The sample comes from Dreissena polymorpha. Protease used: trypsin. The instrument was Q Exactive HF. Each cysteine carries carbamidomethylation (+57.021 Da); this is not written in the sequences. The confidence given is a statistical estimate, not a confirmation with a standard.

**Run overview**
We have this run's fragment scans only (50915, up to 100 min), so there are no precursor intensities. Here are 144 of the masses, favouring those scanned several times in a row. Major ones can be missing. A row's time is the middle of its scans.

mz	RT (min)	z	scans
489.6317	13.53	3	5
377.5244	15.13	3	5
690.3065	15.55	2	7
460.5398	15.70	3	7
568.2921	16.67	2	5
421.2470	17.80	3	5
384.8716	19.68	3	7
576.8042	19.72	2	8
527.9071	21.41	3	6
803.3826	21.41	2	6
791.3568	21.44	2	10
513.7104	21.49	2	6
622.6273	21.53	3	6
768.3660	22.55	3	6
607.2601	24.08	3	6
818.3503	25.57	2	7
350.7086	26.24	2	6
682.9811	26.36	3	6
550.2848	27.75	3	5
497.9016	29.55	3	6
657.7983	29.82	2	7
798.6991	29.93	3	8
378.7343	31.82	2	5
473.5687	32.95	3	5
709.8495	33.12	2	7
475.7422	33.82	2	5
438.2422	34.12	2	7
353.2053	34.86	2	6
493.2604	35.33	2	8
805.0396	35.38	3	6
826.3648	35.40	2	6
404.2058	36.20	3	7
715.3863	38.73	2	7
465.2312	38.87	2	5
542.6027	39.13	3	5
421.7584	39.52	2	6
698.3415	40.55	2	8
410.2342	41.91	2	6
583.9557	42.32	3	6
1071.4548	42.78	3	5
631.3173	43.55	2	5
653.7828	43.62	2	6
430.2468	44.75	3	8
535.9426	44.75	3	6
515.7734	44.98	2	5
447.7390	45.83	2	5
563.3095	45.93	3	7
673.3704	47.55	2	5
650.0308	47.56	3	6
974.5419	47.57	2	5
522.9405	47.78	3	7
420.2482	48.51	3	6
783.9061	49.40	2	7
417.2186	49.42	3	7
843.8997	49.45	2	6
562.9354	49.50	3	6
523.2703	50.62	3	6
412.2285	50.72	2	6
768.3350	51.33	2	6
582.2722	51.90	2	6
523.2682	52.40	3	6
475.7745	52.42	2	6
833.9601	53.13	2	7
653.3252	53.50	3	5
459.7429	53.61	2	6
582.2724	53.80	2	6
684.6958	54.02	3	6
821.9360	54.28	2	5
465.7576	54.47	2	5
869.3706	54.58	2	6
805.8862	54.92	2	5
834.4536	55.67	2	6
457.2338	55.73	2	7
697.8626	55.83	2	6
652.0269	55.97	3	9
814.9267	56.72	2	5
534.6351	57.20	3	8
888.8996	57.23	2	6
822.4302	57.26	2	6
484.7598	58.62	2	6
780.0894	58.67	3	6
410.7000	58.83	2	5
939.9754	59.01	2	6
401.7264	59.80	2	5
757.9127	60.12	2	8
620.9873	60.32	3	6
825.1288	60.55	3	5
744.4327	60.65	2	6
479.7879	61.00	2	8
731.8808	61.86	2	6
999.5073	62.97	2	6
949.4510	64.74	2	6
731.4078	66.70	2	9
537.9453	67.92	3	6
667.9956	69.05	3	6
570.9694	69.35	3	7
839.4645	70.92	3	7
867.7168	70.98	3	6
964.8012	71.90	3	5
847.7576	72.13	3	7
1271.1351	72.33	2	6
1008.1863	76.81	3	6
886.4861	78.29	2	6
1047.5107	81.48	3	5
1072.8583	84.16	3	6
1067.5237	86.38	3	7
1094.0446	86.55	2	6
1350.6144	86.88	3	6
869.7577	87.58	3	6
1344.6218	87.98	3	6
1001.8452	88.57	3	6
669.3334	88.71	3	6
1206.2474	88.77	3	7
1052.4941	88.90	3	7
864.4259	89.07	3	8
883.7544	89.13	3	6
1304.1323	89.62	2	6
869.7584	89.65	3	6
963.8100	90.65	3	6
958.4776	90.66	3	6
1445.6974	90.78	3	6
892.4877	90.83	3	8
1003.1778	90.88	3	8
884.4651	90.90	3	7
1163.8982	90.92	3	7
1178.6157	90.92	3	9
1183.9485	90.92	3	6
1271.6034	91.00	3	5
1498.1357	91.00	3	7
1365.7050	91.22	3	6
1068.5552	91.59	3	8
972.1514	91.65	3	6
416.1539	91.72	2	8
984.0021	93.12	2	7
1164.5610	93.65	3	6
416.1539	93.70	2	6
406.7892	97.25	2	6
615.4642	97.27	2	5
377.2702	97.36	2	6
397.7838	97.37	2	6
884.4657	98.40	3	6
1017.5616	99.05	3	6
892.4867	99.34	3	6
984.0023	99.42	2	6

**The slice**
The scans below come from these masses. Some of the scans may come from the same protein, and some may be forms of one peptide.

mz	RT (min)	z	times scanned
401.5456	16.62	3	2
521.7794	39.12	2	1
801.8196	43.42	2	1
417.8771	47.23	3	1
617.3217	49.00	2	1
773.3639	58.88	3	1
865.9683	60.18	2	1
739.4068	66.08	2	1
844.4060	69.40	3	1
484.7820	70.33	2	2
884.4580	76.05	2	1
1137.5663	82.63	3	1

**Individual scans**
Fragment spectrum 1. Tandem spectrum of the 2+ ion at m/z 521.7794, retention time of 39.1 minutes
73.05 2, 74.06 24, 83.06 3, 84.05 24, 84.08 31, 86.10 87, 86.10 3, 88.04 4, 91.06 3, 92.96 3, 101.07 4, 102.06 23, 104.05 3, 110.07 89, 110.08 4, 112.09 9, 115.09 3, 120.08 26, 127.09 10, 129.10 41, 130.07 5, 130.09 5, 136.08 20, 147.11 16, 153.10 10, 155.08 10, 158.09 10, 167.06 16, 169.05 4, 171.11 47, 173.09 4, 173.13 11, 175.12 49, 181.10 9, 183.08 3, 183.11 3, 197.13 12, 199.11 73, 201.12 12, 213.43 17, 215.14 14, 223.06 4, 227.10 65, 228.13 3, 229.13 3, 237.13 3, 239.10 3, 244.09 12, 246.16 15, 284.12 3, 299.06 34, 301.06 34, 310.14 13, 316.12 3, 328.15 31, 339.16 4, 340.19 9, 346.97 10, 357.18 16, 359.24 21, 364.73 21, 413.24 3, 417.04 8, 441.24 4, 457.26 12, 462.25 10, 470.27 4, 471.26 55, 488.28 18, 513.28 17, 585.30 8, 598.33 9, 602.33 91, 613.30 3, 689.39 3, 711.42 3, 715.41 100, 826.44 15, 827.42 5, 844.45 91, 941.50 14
Fragment assignments: 175.12: y1 +R, 246.16: y2 +A, 359.24: y3 +I, 488.28: y4 +E, 602.33: y5 +N, 715.41: y6 +I, 844.45: y7 +E, 941.50: y8 +P, 471.26: y8^2, 199.11: b2 +TP, 328.15: b3 +E, 441.24: b4 +I, 158.09: y1-17, 229.13: y2-17, 470.27: y4-18, 585.30: y5-17, 826.44: y7-18, 827.42: y7-17, 462.25: y8-18^2, 181.10: b2-18, 310.14: b3-18, 74.06: a1, 171.11: a2, 413.24: a4, 227.10: internal PE, 228.13: internal IN, 244.09: internal NE, 339.16: internal EIN-18, 340.19: internal PEI, 357.18: internal EIN, 84.05: E-18 immonium, 86.10: L/I immonium, 102.06: E immonium, 112.09: R-17 immonium
Rank 1: TPEINEIAR 0.99
Protein: Acetyl-CoA hydrolase (DPMN_118906, A0A9D4JRH9)

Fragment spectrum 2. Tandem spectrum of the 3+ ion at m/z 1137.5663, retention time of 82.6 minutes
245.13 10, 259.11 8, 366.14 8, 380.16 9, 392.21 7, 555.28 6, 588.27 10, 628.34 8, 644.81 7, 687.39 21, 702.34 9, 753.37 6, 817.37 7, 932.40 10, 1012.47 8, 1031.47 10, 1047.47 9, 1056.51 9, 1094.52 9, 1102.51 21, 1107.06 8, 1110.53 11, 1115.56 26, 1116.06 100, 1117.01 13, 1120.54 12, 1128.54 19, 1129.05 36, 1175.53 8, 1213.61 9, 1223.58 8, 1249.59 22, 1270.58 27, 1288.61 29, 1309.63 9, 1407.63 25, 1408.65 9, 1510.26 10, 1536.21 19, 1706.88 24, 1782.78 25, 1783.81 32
Fragment assignments: 392.21: y4, 555.28: y5 +Y, 702.34: y6 +F, 817.37: y7 +D, 932.40: y8 +D, 1031.47: y9 +V, 1102.51: y10 +A, 1249.59: y11 +F, 1407.63: y13 +GT, 1782.78: y16 +PFM, 1012.47: y18^2 +QL, 628.34: b12^2, 1706.88: b16-18, 1288.61: b24-17^2
Rank 1: LIIPGGIDTHTHMQLPFMGTFAVDDFYSGTK isolated at M+1 0.85 / LIIPGGIDTHTHMQ[Deamidated]LPFMGTFAVDDFYSGTK 0.05
The 1 Da shift has two readings: isotope or deamidation.
Protein: dihydropyrimidinase (DPMN_006551, A0A9D4MVN4)

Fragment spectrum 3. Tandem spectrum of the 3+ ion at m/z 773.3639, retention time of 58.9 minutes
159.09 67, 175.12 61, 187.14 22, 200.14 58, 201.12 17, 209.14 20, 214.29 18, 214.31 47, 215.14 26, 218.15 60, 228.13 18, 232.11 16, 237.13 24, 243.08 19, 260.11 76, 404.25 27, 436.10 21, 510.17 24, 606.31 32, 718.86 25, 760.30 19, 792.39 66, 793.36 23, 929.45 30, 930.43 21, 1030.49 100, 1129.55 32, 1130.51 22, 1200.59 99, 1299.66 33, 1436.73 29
Fragment assignments: 218.15: y2 +AK, 404.25: y4 +SV, 606.31: y6 +SD, 792.39: y7 +W, 929.45: y8 +H, 1030.49: y9 +T, 1200.59: y11 +AV, 1299.66: y12 +V, 1436.73: y13 +H, 718.86: y13^2, 260.11: b2 +VC, 200.14: y2-18, 201.12: y2-17, 232.11: a2, 209.14: internal HV-28, 237.13: internal HV, 436.10: internal CCD, 510.17: internal CDYA, 159.09: W immonium
Rank 1: VCCDYALHVAVTHWSDSVAK 0.99
Protein: dihydropyrimidinase (DPMN_006551, A0A9D4MVN4)

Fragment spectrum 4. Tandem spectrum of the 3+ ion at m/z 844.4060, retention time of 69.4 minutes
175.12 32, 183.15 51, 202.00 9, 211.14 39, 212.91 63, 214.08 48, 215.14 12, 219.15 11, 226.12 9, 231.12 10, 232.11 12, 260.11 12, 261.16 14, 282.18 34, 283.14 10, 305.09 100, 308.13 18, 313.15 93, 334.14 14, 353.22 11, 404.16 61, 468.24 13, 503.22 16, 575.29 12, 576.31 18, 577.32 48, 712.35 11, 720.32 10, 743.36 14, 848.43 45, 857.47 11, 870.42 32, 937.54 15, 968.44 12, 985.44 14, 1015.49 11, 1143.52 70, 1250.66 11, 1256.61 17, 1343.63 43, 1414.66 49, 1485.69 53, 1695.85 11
Fragment assignments: 261.16: y2 +NK, 575.29: y4 +QW, 712.35: y5 +H, 870.42: y7 +GT, 985.44: y8 +D, 1143.52: y10 +GT, 1256.61: y11 +L, 1343.63: y12 +S, 1414.66: y13 +A, 1485.69: y14 +A, 743.36: y14^2, 1695.85: y16 +PI, 848.43: y16^2, 305.09: b3 +SGC, 404.16: b4 +V, 503.22: b5 +V, 968.44: y8-17, 183.15: internal PI-28, 211.14: internal PI, 232.11: internal CV-28, 260.11: internal CV, 282.18: internal PIA, 334.14: internal FGE, 353.22: internal PIAA
Rank 1: SGCVVFGEPIAASLGTDGTHQWNK 0.99
Protein: dihydropyrimidinase (DPMN_006551, A0A9D4MVN4)

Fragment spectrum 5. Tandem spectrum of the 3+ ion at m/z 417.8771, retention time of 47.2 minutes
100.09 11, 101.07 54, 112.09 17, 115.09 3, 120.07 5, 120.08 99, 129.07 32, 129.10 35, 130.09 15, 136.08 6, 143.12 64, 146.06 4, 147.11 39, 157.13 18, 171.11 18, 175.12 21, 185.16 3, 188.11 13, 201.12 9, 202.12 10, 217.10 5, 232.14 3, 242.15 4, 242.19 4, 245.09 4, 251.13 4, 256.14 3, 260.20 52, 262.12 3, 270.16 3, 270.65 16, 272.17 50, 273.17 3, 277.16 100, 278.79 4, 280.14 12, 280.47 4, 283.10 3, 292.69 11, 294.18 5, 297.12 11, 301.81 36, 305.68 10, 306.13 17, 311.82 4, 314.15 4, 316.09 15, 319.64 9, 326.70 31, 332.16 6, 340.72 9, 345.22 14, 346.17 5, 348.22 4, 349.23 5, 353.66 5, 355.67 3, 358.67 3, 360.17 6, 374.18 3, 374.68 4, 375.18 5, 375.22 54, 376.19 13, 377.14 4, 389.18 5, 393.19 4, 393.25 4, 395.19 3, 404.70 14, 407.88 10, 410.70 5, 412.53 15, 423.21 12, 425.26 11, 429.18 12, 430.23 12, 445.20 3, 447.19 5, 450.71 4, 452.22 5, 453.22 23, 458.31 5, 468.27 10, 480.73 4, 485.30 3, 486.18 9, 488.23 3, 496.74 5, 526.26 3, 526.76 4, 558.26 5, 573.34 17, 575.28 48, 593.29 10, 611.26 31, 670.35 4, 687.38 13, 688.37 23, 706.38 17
Fragment assignments: nothing assigned
Rank 1: no peptide assigned

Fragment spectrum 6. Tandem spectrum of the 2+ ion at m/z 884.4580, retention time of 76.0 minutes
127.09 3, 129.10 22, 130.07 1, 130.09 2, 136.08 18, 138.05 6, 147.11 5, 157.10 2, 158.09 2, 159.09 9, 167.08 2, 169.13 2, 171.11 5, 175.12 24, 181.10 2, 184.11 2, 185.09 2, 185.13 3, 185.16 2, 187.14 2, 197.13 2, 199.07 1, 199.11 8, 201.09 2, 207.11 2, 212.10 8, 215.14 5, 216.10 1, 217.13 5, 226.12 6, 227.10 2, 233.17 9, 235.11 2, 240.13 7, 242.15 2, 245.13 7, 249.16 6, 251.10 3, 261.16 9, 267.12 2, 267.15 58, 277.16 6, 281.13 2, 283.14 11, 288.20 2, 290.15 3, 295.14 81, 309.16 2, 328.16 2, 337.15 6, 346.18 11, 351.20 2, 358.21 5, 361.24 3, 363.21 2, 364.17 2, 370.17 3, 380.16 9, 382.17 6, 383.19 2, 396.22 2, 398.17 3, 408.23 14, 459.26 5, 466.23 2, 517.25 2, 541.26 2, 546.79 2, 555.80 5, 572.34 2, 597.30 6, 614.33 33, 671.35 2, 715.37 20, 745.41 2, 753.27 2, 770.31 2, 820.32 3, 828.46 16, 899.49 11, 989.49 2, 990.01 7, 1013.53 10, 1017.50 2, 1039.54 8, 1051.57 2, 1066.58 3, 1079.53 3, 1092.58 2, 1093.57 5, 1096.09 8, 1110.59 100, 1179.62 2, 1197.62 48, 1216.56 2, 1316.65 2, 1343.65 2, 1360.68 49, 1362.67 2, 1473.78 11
Fragment assignments: 175.12: y1 +R, 290.15: y2 +D, 614.33: y5 +PQV, 715.37: y6 +T, 828.46: y7 +L, 899.49: y8 +A, 1013.53: y9 +N, 1110.59: y10 +P, 555.80: y10^2, 1197.62: y11 +S, 1360.68: y12 +Y, 1473.78: y13 +I, 295.14: b2 +FF, 408.23: b3 +I, 158.09: y1-17, 597.30: y5-17, 1092.58: y10-18, 1093.57: y10-17, 546.79: y10-18^2, 1179.62: y11-18, 1343.65: y12-17, 1362.67: b12-17, 267.15: a2, 157.10: internal SP-28, 167.08: internal SP-18, 171.11: internal TP-28, 181.10: internal TP-18, 184.11: internal PN-28, 185.09: internal SP, 185.13: internal AL, 187.14: internal LT-28, 197.13: internal LT-18, 199.11: internal TP, 212.10: internal PN, 215.14: internal LT, 226.12: internal PQ, 233.17: internal FI-28, 249.16: internal IY-28, 251.10: internal YS, 261.16: internal FI, 277.16: internal IY, 283.14: internal PNA, 370.17: internal SPNA, 396.22: internal PNAL, 136.08: Y immonium
Rank 1: FFIYSPNALTPQVDR 0.99
Protein: Acetyl-CoA hydrolase (DPMN_118906, A0A9D4JRH9)

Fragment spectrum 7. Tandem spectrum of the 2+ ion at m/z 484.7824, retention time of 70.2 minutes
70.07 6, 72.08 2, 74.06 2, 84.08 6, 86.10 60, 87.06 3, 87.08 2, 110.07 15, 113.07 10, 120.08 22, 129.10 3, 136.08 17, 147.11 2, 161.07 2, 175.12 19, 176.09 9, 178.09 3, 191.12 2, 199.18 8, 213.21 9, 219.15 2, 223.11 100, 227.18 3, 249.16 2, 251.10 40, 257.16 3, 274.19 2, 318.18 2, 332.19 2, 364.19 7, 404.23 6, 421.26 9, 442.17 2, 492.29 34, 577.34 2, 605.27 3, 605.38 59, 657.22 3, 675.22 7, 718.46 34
Fragment assignments: nothing assigned
Rank 1: unassigned

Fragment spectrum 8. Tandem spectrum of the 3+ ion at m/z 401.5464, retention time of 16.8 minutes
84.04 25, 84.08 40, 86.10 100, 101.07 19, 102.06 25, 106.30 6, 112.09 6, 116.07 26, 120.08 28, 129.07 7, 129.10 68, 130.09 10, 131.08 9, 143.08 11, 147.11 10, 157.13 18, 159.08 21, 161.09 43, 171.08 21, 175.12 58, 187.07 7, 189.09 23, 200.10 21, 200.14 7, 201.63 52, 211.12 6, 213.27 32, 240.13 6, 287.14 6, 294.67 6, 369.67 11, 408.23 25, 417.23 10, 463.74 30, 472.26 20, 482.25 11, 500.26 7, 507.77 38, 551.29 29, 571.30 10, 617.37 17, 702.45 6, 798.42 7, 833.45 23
Fragment assignments: 175.12: y1 +R, 201.63: y3^2 +AR, 294.67: y5^2 +AD, 408.23: y7^2 +NI, 472.26: y8^2 +Q, 507.77: y9^2 +A, 551.29: y10^2 +S, 189.09: b2 +TS, 500.26: y4-17, 571.30: y5-17, 798.42: y7-17, 463.74: y8-17^2, 171.08: b2-18, 161.09: a2, 131.08: internal SA-28, 159.08: internal SA, 187.07: internal AD, 200.10: internal AQ, 84.04: Q-17 immonium, 86.10: L/I immonium, 101.07: Q immonium, 112.09: R-17 immonium
Rank 1: TSAQNIADARR 0.99
Protein: dihydropyrimidinase (DPMN_006551, A0A9D4MVN4)

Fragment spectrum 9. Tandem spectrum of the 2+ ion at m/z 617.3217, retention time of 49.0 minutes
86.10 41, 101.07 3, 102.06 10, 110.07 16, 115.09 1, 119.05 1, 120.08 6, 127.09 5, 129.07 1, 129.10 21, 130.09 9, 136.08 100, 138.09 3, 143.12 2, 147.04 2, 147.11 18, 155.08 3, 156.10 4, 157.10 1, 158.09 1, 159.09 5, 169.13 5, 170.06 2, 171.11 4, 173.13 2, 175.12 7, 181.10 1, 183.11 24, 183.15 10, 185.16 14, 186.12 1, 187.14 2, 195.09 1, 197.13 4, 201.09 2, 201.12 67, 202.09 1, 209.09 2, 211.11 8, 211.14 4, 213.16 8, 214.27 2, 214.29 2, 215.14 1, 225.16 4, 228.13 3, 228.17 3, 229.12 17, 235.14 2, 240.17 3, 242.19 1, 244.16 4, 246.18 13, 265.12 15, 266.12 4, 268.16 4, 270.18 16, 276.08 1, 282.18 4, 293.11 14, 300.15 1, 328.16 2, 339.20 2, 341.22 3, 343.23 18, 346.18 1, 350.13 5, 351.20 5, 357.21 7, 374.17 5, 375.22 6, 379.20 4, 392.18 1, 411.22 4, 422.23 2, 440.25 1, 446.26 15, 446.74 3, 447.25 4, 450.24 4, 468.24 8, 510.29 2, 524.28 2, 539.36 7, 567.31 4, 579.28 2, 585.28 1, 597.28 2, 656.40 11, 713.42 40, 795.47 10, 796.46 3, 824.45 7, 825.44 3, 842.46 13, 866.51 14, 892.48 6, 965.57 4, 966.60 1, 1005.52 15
Fragment assignments: 147.11: y1 +K, 246.18: y2 +V, 375.22: y3 +E, 446.26: y4 +A, 656.40: y6 +PI, 713.42: y7 +G, 357.21: y7^2, 842.46: y8 +E, 1005.52: y9 +Y, 229.12: b2 +EV, 392.18: b3 +Y, 129.10: y1-18, 130.09: y1-17, 228.17: y2-18, 824.45: y8-18, 211.11: b2-18, 374.17: b3-18, 102.06: a1, 201.12: a2, 127.09: internal GP-28, 155.08: internal GP, 183.15: internal PI-28, 201.09: internal AE, 211.14: internal PI, 265.12: internal YE-28, 268.16: internal GPI, 282.18: internal PIA, 293.11: internal YE, 300.15: internal AEV, 339.20: internal GPIA, 350.13: internal YEG, 411.22: internal PIAE, 86.10: L/I immonium, 136.08: Y immonium
Rank 1: EVYEGPIAEVK 0.99
Protein: dihydropyrimidinase (DPMN_006551, A0A9D4MVN4)

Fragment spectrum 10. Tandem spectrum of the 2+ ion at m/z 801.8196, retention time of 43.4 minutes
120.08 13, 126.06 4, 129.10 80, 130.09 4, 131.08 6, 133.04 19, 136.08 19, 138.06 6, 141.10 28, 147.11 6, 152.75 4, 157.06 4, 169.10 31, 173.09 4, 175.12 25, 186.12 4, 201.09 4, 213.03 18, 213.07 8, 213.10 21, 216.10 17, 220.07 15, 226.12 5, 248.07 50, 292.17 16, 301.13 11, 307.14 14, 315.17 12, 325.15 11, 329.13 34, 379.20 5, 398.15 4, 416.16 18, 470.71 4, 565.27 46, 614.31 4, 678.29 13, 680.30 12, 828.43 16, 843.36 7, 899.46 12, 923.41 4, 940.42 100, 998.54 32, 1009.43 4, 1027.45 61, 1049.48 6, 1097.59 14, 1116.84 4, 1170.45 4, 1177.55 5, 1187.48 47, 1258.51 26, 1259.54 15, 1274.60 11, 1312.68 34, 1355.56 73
Fragment assignments: 175.12: y1 +R, 565.27: y4 +FNE, 680.30: y5 +D, 843.36: y6 +Y, 940.42: y7 +P, 470.71: y7^2, 1027.45: y8 +S, 1187.48: y9 +C, 1258.51: y10 +A, 1355.56: y11 +P, 678.29: y11^2, 248.07: b2 +SC, 416.16: b4 +PA, 1009.43: y8-18, 1170.45: y9-17, 398.15: b4-18, 220.07: a2, 141.10: internal PA-28, 169.10: internal PA, 329.13: internal CPA, 120.08: F immonium, 133.04: C(cam) immonium, 136.08: Y immonium
Rank 1: SCPACSPYDFNER 0.99
Protein: a variant or close relative of C1q domain-containing protein (DPMN_143374, A0A9D4GCS5)

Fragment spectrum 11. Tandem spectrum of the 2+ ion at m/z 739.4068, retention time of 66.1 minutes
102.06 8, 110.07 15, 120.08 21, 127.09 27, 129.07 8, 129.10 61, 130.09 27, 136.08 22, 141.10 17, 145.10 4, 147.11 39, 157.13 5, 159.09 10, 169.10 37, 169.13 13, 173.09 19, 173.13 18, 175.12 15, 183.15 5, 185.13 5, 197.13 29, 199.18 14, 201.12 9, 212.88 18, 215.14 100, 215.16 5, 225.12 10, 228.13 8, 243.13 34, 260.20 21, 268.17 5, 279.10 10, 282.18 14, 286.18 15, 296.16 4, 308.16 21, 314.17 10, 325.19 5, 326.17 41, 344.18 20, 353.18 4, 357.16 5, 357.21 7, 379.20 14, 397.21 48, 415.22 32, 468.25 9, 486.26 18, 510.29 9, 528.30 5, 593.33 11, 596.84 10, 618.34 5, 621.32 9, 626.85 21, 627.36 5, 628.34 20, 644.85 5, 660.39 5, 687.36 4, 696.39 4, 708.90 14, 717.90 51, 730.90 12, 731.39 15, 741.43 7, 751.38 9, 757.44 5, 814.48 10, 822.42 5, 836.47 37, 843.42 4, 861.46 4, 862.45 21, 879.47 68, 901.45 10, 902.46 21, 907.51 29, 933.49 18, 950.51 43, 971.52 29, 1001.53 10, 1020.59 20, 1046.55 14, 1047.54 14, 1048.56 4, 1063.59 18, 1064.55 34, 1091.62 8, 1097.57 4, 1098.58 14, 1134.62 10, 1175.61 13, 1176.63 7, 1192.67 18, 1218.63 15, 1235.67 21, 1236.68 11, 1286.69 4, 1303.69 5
Fragment assignments: 175.12: y1 +R, 950.51: y7, 1063.59: y8 +I, 1134.62: y9 +A, 344.18: b3 +TEL, 415.22: b4 +A, 528.30: b5 +I, 1046.55: b9, 1175.61: b10 +E, 1303.69: b11 +K, 933.49: y7-17, 326.17: b3-18, 397.21: b4-18, 510.29: b5-18, 1286.69: b11-17, 730.90: parent-17^2, 102.06: E immonium, 120.08: F immonium
Rank 1: TELAISQFREKR 0.85 / TLEAISQFREKR 0.05
These differ by one swap of neighbours.
Protein: C2H2-type domain-containing protein (DPMN_179866, A0A9D4EFK2)

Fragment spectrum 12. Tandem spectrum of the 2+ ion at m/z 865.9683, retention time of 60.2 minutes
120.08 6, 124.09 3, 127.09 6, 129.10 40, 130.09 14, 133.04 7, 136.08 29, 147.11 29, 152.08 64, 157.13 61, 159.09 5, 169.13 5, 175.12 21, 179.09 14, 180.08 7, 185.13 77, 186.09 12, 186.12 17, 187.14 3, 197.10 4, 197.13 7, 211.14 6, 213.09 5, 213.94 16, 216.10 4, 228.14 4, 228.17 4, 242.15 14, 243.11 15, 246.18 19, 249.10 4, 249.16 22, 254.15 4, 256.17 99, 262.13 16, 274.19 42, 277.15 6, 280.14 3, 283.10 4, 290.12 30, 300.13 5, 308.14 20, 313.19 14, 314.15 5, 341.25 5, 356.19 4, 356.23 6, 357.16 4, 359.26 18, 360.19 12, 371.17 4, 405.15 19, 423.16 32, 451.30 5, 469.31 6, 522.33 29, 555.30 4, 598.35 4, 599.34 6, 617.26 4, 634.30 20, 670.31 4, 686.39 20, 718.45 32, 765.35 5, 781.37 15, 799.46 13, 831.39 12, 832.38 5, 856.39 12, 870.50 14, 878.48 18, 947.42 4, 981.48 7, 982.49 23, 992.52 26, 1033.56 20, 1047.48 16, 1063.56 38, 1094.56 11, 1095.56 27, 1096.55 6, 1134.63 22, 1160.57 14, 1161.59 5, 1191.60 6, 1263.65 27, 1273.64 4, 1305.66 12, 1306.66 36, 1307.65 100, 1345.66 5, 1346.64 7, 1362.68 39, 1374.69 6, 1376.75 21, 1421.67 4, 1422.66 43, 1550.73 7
Fragment assignments: 147.11: y1 +K, 246.18: y2 +V, 359.26: y3 +I, 522.33: y4 +Y, 718.45: y6 +PV, 878.48: y7 +C, 992.52: y8 +N, 1063.56: y9 +A, 1305.66: y11 +NQ, 1362.68: y12 +G, 185.13: b2 +AI, 256.17: b3 +A, 129.10: y1-18, 130.09: y1-17, 341.25: y3-18, 1345.66: y12-17, 157.13: a2, 228.17: a3, 242.15: internal AIG, 300.13: internal GNQ, 314.15: internal NQA, 357.16: internal CPV, 360.19: internal PVY, 371.17: internal GNQA, 133.04: C(cam) immonium, 136.08: Y immonium
Rank 1: AIAIGNQANCPVYIVK 0.99
Protein: dihydropyrimidinase (DPMN_006551, A0A9D4MVN4)
Probably co-isolated: LGGKLETYAISPIDVR (2+), giving 175.12: y1, 228.14: b3, 274.19: y2, 356.23: b4, 469.31: b5, 598.35: b6, 870.50: y8, 1033.56: y9, 1263.65: y11

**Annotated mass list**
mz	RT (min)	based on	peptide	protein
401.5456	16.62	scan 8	TSAQNIADARR	dihydropyrimidinase (A0A9D4MVN4)
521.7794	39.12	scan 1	TPEINEIAR	Acetyl-CoA hydrolase (A0A9D4JRH9)
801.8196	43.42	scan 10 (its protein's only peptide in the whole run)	SCPACSPYDFNER	a variant or close relative of C1q domain-containing protein (A0A9D4GCS5) (rests on one peptide)
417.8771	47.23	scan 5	unknown	-
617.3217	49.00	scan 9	EVYEGPIAEVK	dihydropyrimidinase (A0A9D4MVN4)
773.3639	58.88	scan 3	VCCDYALHVAVTHWSDSVAK	dihydropyrimidinase (A0A9D4MVN4)
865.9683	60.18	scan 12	AIAIGNQANCPVYIVK	dihydropyrimidinase (A0A9D4MVN4)
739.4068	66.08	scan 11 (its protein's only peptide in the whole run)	TELAISQFREKR	C2H2-type domain-containing protein (A0A9D4EFK2) (rests on one peptide)
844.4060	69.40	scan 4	SGCVVFGEPIAASLGTDGTHQWNK	dihydropyrimidinase (A0A9D4MVN4)
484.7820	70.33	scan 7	unknown	-
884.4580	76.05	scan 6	FFIYSPNALTPQVDR	Acetyl-CoA hydrolase (A0A9D4JRH9)
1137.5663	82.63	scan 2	LIIPGGIDTHTHMQLPFMGTFAVDDFYSGTK isolated at M+1	dihydropyrimidinase (A0A9D4MVN4)

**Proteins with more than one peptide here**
- Scans 1 and 6: 2 peptides of Acetyl-CoA hydrolase (DPMN_118906, A0A9D4JRH9). These scans cover residues 24-38 and 225-233 of its 470 residues.
- Scans 2, 3, 4, 8, 9 and 12: 6 peptides of dihydropyrimidinase (DPMN_006551, A0A9D4MVN4). These scans cover residues 54-84, 121-140, 229-244, 249-283 and 487-497 of its 574 residues.